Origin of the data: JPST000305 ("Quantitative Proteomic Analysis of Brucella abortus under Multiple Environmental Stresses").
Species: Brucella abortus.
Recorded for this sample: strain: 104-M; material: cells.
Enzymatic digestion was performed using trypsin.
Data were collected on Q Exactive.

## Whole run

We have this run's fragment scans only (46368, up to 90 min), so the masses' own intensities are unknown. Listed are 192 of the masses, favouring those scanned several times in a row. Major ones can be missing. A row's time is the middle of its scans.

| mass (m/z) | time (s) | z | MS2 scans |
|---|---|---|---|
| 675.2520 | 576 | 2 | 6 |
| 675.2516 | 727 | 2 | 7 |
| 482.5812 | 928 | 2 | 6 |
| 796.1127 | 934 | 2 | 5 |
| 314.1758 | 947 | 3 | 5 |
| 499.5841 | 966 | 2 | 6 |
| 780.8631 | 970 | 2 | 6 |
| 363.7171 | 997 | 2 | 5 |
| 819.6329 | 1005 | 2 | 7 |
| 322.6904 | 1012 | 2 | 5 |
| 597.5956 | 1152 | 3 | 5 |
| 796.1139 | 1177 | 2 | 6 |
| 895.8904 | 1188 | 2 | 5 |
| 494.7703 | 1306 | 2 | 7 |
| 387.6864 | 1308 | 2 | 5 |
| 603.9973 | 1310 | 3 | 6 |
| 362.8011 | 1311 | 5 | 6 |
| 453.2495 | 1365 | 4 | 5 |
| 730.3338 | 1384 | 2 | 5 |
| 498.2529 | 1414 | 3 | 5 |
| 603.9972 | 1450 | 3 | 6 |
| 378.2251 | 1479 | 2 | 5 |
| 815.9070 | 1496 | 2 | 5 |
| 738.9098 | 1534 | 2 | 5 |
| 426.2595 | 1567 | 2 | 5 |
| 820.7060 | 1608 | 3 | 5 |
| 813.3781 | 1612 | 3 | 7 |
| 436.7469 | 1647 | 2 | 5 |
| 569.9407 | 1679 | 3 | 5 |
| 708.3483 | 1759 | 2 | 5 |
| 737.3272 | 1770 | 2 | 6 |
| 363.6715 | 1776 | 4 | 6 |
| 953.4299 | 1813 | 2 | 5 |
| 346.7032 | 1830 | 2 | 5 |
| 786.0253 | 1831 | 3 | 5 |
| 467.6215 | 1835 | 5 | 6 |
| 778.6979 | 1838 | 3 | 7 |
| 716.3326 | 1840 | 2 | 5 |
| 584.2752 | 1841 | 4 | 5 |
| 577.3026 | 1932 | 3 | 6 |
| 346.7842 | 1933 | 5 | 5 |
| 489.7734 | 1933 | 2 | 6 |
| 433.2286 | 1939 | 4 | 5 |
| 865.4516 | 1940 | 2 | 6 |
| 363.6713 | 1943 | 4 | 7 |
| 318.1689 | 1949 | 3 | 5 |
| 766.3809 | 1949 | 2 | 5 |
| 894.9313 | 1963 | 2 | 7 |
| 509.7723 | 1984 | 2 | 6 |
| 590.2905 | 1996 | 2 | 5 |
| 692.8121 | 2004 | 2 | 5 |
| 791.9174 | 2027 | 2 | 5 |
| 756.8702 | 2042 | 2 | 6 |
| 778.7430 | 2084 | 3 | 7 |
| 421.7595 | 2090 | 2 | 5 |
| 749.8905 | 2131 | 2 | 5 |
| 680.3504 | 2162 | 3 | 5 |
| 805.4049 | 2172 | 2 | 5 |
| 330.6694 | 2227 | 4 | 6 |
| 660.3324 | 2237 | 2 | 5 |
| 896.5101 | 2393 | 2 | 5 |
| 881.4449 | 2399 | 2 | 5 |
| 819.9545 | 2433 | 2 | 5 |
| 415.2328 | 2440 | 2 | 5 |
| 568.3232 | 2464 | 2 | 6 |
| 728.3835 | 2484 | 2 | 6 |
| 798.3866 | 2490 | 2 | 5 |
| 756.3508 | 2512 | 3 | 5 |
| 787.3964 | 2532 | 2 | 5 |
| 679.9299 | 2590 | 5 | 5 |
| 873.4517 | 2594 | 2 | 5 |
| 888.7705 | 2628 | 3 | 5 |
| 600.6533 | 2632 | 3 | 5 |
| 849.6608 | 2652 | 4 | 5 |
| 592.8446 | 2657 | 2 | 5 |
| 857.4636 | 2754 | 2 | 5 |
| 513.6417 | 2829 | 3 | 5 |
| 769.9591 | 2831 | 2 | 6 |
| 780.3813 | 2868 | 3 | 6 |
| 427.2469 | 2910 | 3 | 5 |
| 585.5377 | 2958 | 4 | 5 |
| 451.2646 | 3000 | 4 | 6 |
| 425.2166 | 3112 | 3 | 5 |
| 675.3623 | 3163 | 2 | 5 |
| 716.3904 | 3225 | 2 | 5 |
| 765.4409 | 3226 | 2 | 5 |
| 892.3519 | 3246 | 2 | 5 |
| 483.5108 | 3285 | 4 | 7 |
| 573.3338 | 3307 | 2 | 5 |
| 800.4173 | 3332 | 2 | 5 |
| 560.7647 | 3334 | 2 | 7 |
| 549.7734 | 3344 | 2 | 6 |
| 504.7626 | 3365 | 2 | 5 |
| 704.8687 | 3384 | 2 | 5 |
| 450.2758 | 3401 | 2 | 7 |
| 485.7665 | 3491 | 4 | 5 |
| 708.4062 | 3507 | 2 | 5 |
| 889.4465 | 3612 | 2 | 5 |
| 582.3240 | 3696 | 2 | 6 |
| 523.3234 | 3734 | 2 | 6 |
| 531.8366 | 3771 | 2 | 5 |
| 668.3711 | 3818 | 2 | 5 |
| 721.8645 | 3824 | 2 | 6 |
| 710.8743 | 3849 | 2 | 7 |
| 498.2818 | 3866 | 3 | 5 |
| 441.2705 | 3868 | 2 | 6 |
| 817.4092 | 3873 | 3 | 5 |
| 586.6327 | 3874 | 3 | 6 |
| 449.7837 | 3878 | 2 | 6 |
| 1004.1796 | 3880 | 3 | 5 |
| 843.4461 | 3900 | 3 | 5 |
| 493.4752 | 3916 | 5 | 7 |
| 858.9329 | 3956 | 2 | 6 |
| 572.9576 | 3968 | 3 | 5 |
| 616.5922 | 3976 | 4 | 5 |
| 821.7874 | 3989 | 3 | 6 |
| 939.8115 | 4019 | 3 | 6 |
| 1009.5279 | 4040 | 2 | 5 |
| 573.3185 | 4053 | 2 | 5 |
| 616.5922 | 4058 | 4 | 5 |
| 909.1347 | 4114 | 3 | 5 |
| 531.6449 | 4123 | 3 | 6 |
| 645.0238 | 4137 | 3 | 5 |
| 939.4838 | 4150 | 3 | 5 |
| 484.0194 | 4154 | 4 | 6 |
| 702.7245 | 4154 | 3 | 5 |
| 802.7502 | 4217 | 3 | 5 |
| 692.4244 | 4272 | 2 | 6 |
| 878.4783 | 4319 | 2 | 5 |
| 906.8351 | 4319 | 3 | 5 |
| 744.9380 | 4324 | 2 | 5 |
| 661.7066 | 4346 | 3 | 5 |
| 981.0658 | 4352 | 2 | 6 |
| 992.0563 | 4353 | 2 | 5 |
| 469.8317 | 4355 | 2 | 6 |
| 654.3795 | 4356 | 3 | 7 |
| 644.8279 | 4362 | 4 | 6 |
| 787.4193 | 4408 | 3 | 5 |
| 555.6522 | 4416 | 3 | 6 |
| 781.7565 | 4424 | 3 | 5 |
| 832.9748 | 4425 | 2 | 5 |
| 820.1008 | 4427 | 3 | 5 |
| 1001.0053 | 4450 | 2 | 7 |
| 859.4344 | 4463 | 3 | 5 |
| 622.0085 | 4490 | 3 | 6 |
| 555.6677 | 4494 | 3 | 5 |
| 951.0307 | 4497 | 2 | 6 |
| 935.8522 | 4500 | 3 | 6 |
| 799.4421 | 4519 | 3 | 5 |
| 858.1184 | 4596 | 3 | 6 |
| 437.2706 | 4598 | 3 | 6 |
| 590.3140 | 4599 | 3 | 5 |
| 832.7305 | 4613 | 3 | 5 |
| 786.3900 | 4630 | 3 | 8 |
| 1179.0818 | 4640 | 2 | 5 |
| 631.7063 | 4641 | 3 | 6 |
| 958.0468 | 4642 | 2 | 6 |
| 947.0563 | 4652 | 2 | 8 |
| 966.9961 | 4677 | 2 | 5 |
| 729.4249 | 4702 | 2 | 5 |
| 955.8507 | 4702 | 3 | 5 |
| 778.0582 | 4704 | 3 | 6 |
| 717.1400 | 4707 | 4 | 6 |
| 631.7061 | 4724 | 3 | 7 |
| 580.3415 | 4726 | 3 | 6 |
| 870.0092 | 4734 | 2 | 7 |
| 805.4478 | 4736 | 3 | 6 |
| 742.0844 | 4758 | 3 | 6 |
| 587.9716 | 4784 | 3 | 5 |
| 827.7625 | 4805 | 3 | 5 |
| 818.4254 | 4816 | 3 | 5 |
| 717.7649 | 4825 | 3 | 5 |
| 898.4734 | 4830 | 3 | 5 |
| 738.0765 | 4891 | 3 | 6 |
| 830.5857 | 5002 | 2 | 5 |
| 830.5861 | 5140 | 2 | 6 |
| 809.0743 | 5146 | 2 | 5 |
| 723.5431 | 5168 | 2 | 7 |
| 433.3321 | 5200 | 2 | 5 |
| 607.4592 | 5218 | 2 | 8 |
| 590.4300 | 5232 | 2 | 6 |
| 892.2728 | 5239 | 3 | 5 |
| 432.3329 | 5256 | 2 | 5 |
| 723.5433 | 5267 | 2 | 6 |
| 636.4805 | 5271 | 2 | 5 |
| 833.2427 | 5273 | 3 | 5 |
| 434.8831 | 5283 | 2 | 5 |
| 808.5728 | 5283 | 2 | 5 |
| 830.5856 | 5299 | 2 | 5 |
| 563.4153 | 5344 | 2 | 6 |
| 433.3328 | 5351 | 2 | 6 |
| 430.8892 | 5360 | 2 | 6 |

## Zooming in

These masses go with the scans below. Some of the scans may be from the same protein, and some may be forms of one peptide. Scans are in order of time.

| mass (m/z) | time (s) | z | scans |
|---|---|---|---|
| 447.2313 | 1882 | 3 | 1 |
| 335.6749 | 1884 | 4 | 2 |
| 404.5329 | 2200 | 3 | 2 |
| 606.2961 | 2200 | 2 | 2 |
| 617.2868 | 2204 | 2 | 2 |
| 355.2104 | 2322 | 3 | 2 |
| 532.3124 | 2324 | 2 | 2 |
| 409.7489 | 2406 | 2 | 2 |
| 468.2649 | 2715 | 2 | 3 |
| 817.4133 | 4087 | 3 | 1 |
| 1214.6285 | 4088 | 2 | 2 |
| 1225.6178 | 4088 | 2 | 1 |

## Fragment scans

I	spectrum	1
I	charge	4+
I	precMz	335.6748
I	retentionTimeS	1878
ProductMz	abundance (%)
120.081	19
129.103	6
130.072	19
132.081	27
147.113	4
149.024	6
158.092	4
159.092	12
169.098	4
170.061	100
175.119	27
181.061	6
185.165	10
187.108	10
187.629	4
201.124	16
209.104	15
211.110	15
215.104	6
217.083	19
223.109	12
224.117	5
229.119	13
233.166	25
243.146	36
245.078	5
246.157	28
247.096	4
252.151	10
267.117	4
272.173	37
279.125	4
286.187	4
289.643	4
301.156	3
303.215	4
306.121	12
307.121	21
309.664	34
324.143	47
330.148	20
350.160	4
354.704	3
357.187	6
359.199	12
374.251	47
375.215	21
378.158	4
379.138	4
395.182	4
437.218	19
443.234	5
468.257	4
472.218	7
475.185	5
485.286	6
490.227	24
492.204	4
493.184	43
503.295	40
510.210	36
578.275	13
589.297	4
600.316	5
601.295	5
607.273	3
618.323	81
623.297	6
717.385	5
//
Top hit: WHADIVDEARK (confidence 99%)
Protein: 6,7-dimethyl-8-ribityllumazine synthase 2 (ribH2, P61711)
Marked peaks:
y1 147.113
y2 303.215
y3 374.251
y3++ 187.629
y4 503.295
y4++ 252.151
y5 618.323
y5++ 309.664
y6 717.385
y6++ 359.199
b2 324.143
b3 395.182
b4 510.210
b5 623.297
y1-H2O 129.103
y2-NH3 286.187
y4-H2O 485.286
y4-H2O++ 243.146
y5-H2O 600.316
y5-NH3 601.295
b4-H2O 492.204
int. EAR 357.187
int. HADI 437.218
int. DEAR 472.218
imm(W) 159.092

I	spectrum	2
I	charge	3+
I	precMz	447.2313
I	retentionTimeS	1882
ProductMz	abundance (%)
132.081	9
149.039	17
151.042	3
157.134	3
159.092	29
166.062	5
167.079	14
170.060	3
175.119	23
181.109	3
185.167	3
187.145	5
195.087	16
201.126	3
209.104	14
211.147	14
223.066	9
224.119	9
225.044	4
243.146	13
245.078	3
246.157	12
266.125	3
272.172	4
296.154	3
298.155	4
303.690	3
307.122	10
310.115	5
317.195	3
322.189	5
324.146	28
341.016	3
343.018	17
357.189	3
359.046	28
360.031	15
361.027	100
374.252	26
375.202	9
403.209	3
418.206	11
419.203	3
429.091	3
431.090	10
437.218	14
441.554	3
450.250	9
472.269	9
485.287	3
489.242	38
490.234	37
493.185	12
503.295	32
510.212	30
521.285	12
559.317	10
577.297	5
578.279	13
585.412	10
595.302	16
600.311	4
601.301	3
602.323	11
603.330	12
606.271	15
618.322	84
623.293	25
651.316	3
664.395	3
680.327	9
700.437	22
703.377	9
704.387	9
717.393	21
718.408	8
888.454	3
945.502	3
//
Same neutral mass as scan 1, in a different charge state and at about the same time. Recurring here: scan 1's b2, b4, b5, y3, y4, y5 and y6.
Top hit: WHADIVDEARK (confidence 99%)
Protein: 6,7-dimethyl-8-ribityllumazine synthase 2 (ribH2, P61711)
Marked peaks:
y3 374.252
y4 503.295
y5 618.322
y6 717.393
y8 945.502
y10++ 577.297
b2 324.146
b4 510.212
b5 623.293
b7++ 419.203
y4-H2O 485.287
y4-H2O++ 243.146
y5-H2O 600.311
y5-NH3 601.301
a2 296.154
a5 595.302
prec-NH3+++ 441.554
int. EAR 357.189
int. HADI 437.218
imm(W) 159.092

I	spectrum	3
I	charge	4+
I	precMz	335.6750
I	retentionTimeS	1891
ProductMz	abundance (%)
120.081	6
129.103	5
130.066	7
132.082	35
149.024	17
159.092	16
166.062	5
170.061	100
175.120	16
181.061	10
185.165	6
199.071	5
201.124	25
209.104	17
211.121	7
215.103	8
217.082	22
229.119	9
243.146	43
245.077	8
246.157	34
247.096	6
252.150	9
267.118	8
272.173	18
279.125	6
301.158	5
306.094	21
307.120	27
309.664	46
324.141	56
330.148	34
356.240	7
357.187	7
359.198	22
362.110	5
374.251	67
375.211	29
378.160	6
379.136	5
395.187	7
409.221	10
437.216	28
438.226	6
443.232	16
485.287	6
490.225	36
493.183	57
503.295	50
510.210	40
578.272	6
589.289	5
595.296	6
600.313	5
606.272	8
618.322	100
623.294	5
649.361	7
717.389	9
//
Same precursor as scan 1 and at about the same time. The peaks in common include that scan's b5, y3, y4, y4++, y5, y5++, y6 and y6++.
Top hit: WHADIVDEARK (confidence 99%)
Protein: 6,7-dimethyl-8-ribityllumazine synthase 2 (ribH2, P61711)
Marked peaks:
y3 374.251
y4 503.295
y4++ 252.150
y5 618.322
y5++ 309.664
y6 717.389
y6++ 359.198
b3 395.187
b4 510.210
b5 623.294
y1-H2O 129.103
y3-H2O 356.240
y4-H2O 485.287
y4-H2O++ 243.146
y5-H2O 600.313
a5 595.296
int. DI-CO 201.124
int. HA 209.104
int. VD 215.103
int. DE-CO 217.082
int. DI 229.119
int. DE 245.077
int. EAR 357.187
int. HADI 437.216
imm(W) 159.092

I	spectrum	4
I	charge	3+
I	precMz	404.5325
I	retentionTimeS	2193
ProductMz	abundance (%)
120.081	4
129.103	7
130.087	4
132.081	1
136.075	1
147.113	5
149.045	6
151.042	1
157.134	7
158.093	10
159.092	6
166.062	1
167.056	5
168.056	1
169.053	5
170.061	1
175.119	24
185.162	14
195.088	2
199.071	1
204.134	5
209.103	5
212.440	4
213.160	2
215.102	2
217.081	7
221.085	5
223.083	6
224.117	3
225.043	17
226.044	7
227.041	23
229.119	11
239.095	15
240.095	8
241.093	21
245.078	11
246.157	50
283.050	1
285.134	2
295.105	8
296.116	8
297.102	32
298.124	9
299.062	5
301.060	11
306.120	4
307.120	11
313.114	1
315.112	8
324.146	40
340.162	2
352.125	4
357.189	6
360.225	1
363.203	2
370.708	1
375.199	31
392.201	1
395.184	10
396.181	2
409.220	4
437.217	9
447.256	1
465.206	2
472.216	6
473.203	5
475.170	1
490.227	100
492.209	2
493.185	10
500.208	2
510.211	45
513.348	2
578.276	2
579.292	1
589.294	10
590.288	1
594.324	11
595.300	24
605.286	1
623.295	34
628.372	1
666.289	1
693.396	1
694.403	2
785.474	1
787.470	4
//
Relative to scan 1, the neutral mass is about 128.09 Da lighter. Recurring here: that scan's b2, b3, b4 and b5. Shifted by that mass: that scan's y2 to 175.119 (y1 here), y3 to 246.157 (y2 here), y4 to 375.199 (y3 here), y5 to 490.227 (y4 here), y6 to 589.294 (y5 here).
Top hit: WHADIVDEAR (confidence 99%)
Protein: 6,7-dimethyl-8-ribityllumazine synthase 2 (ribH2, P61711)
Marked peaks:
y1 175.119
y2 246.157
y3 375.199
y4 490.227
y5 589.294
b2 324.146
b3 395.184
b4 510.211
b5 623.295
y1-NH3 158.093
y3-H2O 357.189
y4-H2O 472.216
y4-NH3 473.203
b5-H2O 605.286
a5 595.300
int. HA 209.103
int. IV 213.160
int. VD 215.102
int. DE-CO 217.081
int. DI 229.119
int. DE 245.078
int. HADI 437.217
imm(W) 159.092

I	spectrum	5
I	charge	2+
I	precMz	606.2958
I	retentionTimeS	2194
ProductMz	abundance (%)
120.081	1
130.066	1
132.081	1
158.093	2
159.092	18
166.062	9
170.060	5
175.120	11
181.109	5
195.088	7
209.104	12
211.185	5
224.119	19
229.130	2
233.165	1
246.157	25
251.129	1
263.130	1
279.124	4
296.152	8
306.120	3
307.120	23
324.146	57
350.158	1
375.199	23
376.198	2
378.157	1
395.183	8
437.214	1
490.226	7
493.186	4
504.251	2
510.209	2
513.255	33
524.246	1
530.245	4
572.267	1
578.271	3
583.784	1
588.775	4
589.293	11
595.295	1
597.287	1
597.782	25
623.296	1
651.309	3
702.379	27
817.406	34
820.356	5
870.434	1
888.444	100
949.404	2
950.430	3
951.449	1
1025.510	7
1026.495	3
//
Same neutral mass as scan 4, in a different charge state and at about the same time. Shared peaks include that scan's b3, b4, b5, y1, y2, y3, y4 and y5.
Top hit: WHADIVDEAR (confidence 99%)
Protein: 6,7-dimethyl-8-ribityllumazine synthase 2 (ribH2, P61711)
Marked peaks:
y1 175.120
y2 246.157
y3 375.199
y4 490.226
y5 589.293
y6 702.379
y7 817.406
y8 888.444
y9 1025.510
y9++ 513.255
b2 324.146
b3 395.183
b4 510.209
b5 623.296
y1-NH3 158.093
y2-NH3 229.130
y5-NH3 572.267
y8-H2O 870.434
y9-H2O++ 504.251
a2 296.152
prec-H2O++ 597.287
prec-NH3++ 597.782
int. HA-CO 181.109
int. HA 209.104
int. HADI 437.214
imm(W) 159.092

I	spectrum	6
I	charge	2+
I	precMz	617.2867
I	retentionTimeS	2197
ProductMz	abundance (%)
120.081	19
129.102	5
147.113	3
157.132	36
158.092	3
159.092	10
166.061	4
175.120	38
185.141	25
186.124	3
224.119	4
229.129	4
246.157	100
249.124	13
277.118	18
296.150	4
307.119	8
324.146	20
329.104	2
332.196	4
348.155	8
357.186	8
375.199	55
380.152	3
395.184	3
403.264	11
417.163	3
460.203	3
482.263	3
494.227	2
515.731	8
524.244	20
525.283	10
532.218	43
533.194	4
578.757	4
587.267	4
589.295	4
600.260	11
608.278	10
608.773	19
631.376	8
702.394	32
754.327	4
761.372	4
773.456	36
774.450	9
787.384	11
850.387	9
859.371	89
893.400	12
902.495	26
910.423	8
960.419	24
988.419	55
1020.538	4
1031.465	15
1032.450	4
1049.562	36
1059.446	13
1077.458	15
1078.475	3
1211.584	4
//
Against scan 5, this peptide measures about 21.98 Da heavier. Shared peaks include scan 5's b2, b3, y1, y2, y3 and y5. Shifted by that mass, divided by the ion's charge: that scan's y8 to 910.423, y9++ to 524.244.
Top hit: WHADIVDEAR with a sodium ion in place of a proton (+21.982 Da); the site is not settled (confidence 90%)
Protein: 6,7-dimethyl-8-ribityllumazine synthase 2 (ribH2, P61711)
Marked peaks:
y1 175.120
y2 246.157
y3 375.199
y5 589.295
y8 910.423
y9++ 524.244
b2 324.146
b3 395.184
b7 859.371
b8 988.419
b9 1059.446
y1-NH3 158.092
y2-NH3 229.129
y3-H2O 357.186
y8-NH3 893.400
y9-NH3++ 515.731
a2 296.150
a8 960.419
prec-H2O++ 608.278
prec-NH3++ 608.773
imm(W) 159.092

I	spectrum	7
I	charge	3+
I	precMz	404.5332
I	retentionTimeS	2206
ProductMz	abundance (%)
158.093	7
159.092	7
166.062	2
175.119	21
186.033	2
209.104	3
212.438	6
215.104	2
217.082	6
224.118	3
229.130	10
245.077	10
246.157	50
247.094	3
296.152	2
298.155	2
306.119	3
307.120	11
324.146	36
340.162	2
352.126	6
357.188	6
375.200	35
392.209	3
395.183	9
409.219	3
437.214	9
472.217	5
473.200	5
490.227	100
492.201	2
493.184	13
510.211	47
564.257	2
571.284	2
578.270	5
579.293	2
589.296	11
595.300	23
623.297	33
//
The same neutral mass as scan 5, at another charge and at about the same time. Shared peaks include that scan's b3, b4, b5, y1, y2, y3, y4 and y5.
Top hit: WHADIVDEAR (confidence 99%)
Protein: 6,7-dimethyl-8-ribityllumazine synthase 2 (ribH2, P61711)
Marked peaks:
y1 175.119
y2 246.157
y3 375.200
y4 490.227
y5 589.296
b2 324.146
b3 395.183
b4 510.211
b5 623.297
y1-NH3 158.093
y2-NH3 229.130
y3-H2O 357.188
y4-H2O 472.217
y4-NH3 473.200
y5-H2O 571.284
b4-H2O 492.201
a2 296.152
a5 595.300
int. HA 209.104
int. VD 215.104
int. DE-CO 217.082
int. DE 245.077
int. HADI 437.214
imm(W) 159.092

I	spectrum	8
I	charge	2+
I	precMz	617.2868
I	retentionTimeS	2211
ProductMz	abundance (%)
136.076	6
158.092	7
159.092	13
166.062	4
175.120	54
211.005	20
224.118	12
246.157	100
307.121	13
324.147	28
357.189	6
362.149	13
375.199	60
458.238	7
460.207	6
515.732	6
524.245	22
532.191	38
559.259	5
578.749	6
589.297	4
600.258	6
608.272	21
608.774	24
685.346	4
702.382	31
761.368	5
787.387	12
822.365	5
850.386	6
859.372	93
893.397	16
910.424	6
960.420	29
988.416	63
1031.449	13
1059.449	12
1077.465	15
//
The same precursor as scan 6 and at about the same time. Shared peaks include scan 6's b8, b9, y1, y2, y3, y5, y8 and y9++.
Top hit: WHADIVDEAR with a sodium ion in place of a proton (+21.982 Da) (unlocalised) (confidence 90%)
Protein: 6,7-dimethyl-8-ribityllumazine synthase 2 (ribH2, P61711)
Marked peaks:
y1 175.120
y2 246.157
y3 375.199
y5 589.297
y6 702.382
y8 910.424
y9++ 524.245
b2 324.147
b4 532.191
b7 859.372
b8 988.416
b9 1059.449
y1-NH3 158.092
y3-H2O 357.189
y6-NH3 685.346
y7-NH3 822.365
y8-NH3 893.397
y9-NH3++ 515.732
a8 960.420
prec-NH3++ 608.774
imm(W) 159.092

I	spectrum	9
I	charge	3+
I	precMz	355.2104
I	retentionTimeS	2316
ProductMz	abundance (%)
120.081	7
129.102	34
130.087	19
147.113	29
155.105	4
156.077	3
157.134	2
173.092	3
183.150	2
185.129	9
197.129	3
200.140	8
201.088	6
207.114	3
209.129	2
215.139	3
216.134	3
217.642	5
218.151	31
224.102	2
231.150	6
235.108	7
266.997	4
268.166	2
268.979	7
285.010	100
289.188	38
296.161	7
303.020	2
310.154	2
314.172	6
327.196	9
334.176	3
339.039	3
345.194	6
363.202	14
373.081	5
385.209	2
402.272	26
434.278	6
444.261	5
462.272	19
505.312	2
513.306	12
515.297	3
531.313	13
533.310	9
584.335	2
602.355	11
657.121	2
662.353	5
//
Top hit: KSFVAELAAK (confidence 99%)
Protein: 6,7-dimethyl-8-ribityllumazine synthase 2 (ribH2, P61711)
Marked peaks:
y1 147.113
y2 218.151
y3 289.188
y4 402.272
y5 531.313
y6 602.355
b2 216.134
b3 363.202
b4 462.272
b5 533.310
b6 662.353
y1-H2O 129.102
y1-NH3 130.087
y2-H2O 200.140
y5-H2O 513.306
b3-H2O 345.194
b4-H2O 444.261
b5-H2O 515.297
a4 434.278
a5 505.312
int. LA-CO 157.134
int. AE-CO 173.092
int. LA 185.129
int. AE 201.088
int. SF-CO 207.114
int. SF 235.108
int. AEL-H2O 296.161
int. AEL 314.172
int. SFV 334.176
int. AELA 385.209
imm(F) 120.081

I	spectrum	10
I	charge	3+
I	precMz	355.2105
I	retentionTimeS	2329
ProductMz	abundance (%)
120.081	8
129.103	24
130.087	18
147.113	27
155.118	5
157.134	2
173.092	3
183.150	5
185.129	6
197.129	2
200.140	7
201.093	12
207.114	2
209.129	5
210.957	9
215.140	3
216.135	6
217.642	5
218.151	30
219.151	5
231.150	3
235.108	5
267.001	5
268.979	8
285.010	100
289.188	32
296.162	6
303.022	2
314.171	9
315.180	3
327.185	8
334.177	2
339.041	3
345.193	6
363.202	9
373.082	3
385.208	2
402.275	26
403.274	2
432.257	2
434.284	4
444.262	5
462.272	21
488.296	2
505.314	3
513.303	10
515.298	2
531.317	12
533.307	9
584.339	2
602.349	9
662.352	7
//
The same precursor as scan 9 and at about the same time. Shared peaks include scan 9's b5, b6, y1, y2, y3, y4, y5 and y6.
Top hit: KSFVAELAAK (confidence 99%)
Protein: 6,7-dimethyl-8-ribityllumazine synthase 2 (ribH2, P61711)
Marked peaks:
y1 147.113
y2 218.151
y3 289.188
y4 402.275
y5 531.317
y6 602.349
b2 216.135
b3 363.202
b4 462.272
b5 533.307
b6 662.352
y1-H2O 129.103
y1-NH3 130.087
y2-H2O 200.140
y5-H2O 513.303
y6-H2O 584.339
b3-H2O 345.193
b4-H2O 444.262
b5-H2O 515.298
a5 505.314
int. LA-CO 157.134
int. LA 185.129
int. SF-CO 207.114
int. SF 235.108
int. AEL-H2O 296.162
int. AEL 314.171
int. SFV 334.177
int. AELA 385.208
imm(F) 120.081

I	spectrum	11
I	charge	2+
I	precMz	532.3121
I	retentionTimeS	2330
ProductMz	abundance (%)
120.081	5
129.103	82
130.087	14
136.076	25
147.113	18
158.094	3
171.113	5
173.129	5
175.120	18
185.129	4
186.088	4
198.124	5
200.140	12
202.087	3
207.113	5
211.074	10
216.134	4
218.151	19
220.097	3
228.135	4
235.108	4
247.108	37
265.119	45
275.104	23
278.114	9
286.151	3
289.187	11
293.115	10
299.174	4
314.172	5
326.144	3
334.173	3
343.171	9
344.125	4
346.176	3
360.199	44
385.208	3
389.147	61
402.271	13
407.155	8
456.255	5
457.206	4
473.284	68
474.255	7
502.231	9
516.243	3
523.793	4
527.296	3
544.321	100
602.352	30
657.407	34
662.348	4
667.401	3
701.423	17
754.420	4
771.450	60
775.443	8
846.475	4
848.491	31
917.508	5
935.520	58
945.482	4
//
Same neutral mass as scan 10, at another charge and at about the same time. Recurring here: that scan's b2, b6, y1, y2, y3, y4 and y6.
Top hit: KSFVAELAAK (confidence 99%)
Protein: 6,7-dimethyl-8-ribityllumazine synthase 2 (ribH2, P61711)
Marked peaks:
y1 147.113
y2 218.151
y3 289.187
y4 402.271
y6 602.352
y7 701.423
y8 848.491
y9 935.520
b2 216.134
b6 662.348
b7 775.443
b8 846.475
b9 917.508
y1-H2O 129.103
y1-NH3 130.087
y2-H2O 200.140
b2-H2O 198.124
b3-NH3 346.176
prec-NH3++ 523.793
int. AEL 314.172
int. AELA 385.208
imm(F) 120.081
Likely also present: EYNLALGQR (2+, m/z 532.28): y1 175.120, b2 293.115, y3 360.199, b3 407.155, y4 473.284, y5 544.321, y6 657.407, y7 771.450

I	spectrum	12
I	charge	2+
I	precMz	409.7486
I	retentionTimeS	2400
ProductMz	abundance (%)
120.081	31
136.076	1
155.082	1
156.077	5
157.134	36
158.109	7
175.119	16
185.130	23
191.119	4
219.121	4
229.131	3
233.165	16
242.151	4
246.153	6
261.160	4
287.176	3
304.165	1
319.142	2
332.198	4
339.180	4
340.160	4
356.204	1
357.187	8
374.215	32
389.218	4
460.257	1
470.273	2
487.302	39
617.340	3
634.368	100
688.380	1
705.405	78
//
Top hit: IAFIQAR (confidence 99%)
Protein: 6,7-dimethyl-8-ribityllumazine synthase 2 (ribH2, P61711)
Marked peaks:
y1 175.119
y3 374.215
y4 487.302
y5 634.368
y6 705.405
b2 185.130
b3 332.198
y2-NH3 229.131
y3-H2O 356.204
y3-NH3 357.187
y4-NH3 470.273
y5-NH3 617.340
y6-NH3 688.380
a2 157.134
int. FI-CO 233.165
int. IQ 242.151
int. FI 261.160
int. FIQ 389.218
int. AFIQ 460.257
imm(F) 120.081

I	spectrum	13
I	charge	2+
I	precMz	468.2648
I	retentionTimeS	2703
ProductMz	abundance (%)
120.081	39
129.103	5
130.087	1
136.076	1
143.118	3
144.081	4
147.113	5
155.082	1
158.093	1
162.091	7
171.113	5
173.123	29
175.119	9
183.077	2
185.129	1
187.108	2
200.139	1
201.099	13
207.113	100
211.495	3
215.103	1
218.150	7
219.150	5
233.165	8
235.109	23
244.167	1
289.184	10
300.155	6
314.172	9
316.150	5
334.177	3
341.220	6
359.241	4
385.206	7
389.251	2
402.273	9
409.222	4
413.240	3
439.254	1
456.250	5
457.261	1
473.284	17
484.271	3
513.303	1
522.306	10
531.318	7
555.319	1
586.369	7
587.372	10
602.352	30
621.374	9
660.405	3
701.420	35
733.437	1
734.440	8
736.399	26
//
Against scan 9, this peptide measures about 128.09 Da lighter. Shared peaks include that scan's y1, y2, y3, y4, y5 and y6. Moved by the same mass: that scan's b3 to 235.109 (b2 here), b4 to 334.177 (b3 here).
Top hit: SFVAELAAK (confidence 99%)
Protein: 6,7-dimethyl-8-ribityllumazine synthase 2 (ribH2, P61711)
Marked peaks:
y1 147.113
y2 218.150
y3 289.184
y4 402.273
y5 531.318
y6 602.352
y7 701.420
b2 235.109
b3 334.177
y1-H2O 129.103
y1-NH3 130.087
y2-H2O 200.139
y5-H2O 513.303
a2 207.113
int. VA-CO 143.118
int. VA 171.113
int. LA 185.129
int. VAE 300.155
int. AEL 314.172
int. VAEL 413.240
imm(F) 120.081

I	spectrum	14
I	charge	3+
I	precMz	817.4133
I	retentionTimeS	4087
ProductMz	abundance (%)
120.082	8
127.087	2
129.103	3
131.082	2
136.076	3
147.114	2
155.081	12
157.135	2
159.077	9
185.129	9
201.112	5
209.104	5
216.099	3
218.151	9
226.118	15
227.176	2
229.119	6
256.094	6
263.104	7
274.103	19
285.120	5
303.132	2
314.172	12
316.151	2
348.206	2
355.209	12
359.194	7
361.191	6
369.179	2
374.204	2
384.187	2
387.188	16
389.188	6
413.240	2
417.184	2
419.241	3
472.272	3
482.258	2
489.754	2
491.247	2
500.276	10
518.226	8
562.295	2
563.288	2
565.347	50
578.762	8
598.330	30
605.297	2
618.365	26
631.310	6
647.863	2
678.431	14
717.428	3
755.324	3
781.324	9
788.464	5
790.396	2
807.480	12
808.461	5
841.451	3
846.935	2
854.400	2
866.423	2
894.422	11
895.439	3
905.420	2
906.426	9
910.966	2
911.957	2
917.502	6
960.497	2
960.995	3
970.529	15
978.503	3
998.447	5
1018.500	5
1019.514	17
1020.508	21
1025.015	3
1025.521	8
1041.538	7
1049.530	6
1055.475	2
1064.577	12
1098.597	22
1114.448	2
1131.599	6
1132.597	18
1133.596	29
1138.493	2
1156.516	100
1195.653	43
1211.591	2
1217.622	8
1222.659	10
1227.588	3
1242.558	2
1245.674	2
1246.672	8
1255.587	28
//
Top hit: TGGSVEVEIFDVPGAYEIPLHAK with a sodium ion in place of a proton (+21.982 Da) (unlocalised) (confidence 90%)
Protein: 6,7-dimethyl-8-ribityllumazine synthase 2 (ribH2, P61711)
Marked peaks:
y1 147.114
y2 218.151
y3 355.209
y5 565.347
y6 678.431
y7 807.480
y8 970.529
y10 1098.597
y11 1195.653
y11++ 598.330
y12++ 647.863
y16++ 910.966
y17++ 960.497
y18++ 1025.015
b2 159.077
b3 216.099
b4 303.132
b9 894.422
b11 1156.516
b12 1255.587
y1-H2O 129.103
b4-H2O 285.120
b5-H2O 384.187
b11-H2O 1138.493
a2 131.082
a9 866.423
a12 1227.588
int. PG-CO 127.087
int. PG 155.081
int. HA 209.104
int. PGA 226.118
int. VE 229.119
int. FD 263.104
int. SVE 316.151
int. PLH 348.206
int. DVPG 369.179
int. PLHA 419.241
int. PGAYE 518.226
int. PGAYEI 631.310
imm(F) 120.082
imm(Y) 136.076
y17++ M+1 960.995
y18++ M+1 1025.521

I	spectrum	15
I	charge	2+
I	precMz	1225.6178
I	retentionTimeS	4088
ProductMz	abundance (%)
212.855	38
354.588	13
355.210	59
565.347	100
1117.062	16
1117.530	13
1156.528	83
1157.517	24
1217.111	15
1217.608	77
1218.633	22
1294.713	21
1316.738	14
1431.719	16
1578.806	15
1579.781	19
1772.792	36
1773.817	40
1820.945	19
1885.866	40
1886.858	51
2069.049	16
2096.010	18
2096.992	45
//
Top hit: TGGSVEVEIFDVPGAYEIPLHAK and a sodium ion in place of a proton (+21.982 Da), position not fixed by the fragments (confidence 40%) or something else (confidence 60%)
Protein: 6,7-dimethyl-8-ribityllumazine synthase 2 (ribH2, P61711), if the peptide is right
Marked peaks:
y3 355.210
y5 565.347
y12 1294.713
y13 1431.719
y14 1578.806
y16 1820.945
b11 1156.528
b17 1772.792
b18 1885.866
b20 2096.010
b21++ 1117.062
prec-NH3++ 1217.111
b18 M+1 1886.858

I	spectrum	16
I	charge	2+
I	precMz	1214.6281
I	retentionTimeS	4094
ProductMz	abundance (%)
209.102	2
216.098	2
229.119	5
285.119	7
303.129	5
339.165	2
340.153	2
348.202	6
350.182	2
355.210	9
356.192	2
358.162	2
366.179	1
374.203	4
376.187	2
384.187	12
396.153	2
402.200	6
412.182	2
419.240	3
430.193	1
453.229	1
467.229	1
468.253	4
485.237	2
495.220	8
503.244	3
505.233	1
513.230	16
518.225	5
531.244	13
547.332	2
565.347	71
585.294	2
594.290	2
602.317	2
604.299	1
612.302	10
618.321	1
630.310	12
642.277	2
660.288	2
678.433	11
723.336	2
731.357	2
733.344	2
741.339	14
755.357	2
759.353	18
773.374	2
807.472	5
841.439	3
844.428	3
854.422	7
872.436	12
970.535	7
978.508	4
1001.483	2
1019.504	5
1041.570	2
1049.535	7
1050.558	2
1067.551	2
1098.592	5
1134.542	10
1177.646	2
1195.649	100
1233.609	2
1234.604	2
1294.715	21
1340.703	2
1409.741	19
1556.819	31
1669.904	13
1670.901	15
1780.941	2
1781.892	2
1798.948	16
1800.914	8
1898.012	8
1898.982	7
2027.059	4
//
Compared with scan 14, the neutral mass is about 21.98 Da lighter. Recurring here: that scan's b4, y3, y5, y6, y7, y8, y10 and y11. Shifted by that mass: that scan's b9 to 872.436, b11 to 1134.542, b12 to 1233.609.
Top hit: TGGSVEVEIFDVPGAYEIPLHAK (confidence 99%)
Protein: 6,7-dimethyl-8-ribityllumazine synthase 2 (ribH2, P61711)
Marked peaks:
y3 355.210
y5 565.347
y6 678.433
y7 807.472
y8 970.535
y9 1041.570
y10 1098.592
y11 1195.649
y12 1294.715
y13 1409.741
y14 1556.819
y15 1669.904
y16 1798.948
y17 1898.012
y18 2027.059
b3 216.098
b4 303.129
b5 402.200
b6 531.244
b7 630.310
b8 759.353
b9 872.436
b10 1019.504
b11 1134.542
b12 1233.609
y11-H2O 1177.646
y16-H2O 1780.941
y16-NH3 1781.892
b4-H2O 285.119
b5-H2O 384.187
b6-H2O 513.230
b7-H2O 612.302
b8-H2O 741.339
b9-H2O 854.422
b10-H2O 1001.483
a5 374.203
a6 503.244
a7 602.317
a8 731.357
int. HA 209.102
int. VE 229.119
int. EVE-H2O 340.153
int. PLH 348.202
int. EVE 358.162
int. IFD 376.187
int. PLHA 419.240
int. EIFD 505.233
int. PGAYE 518.225
b12 M+1 1234.604
y15 M+1 1670.901

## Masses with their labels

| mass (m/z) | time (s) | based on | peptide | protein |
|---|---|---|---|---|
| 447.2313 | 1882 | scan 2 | WHADIVDEARK | ribH2 |
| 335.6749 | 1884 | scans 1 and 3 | WHADIVDEARK | ribH2 |
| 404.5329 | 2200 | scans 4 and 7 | WHADIVDEAR | ribH2 |
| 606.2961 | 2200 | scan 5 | WHADIVDEAR | ribH2 |
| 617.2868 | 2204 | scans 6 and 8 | WHADIVDEAR with a sodium ion in place of a proton (+21.982 Da) (unlocalised) | ribH2 |
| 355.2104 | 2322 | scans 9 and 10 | KSFVAELAAK | ribH2 |
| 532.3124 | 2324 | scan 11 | KSFVAELAAK | ribH2 |
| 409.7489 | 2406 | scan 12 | IAFIQAR | ribH2 |
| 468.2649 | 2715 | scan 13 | SFVAELAAK | ribH2 |
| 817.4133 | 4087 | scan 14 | TGGSVEVEIFDVPGAYEIPLHAK + a sodium ion in place of a proton (+21.982 Da) (site open) | ribH2 |
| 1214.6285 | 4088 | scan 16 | TGGSVEVEIFDVPGAYEIPLHAK | ribH2 |
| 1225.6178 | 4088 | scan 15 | TGGSVEVEIFDVPGAYEIPLHAK with a sodium ion in place of a proton (+21.982 Da); the site is not settled (only a guess) | ribH2, if the peptide is right |

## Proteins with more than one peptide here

- Scans 1, 2, 3, 4, 5, 6, 7, 8, 9, 10, 11, 12, 13, 14 and 16: 6 peptides of 6,7-dimethyl-8-ribityllumazine synthase 2 (ribH2, P61711). These scans cover residues 13-62 of its 158 residues. Scan 15 may belong here too.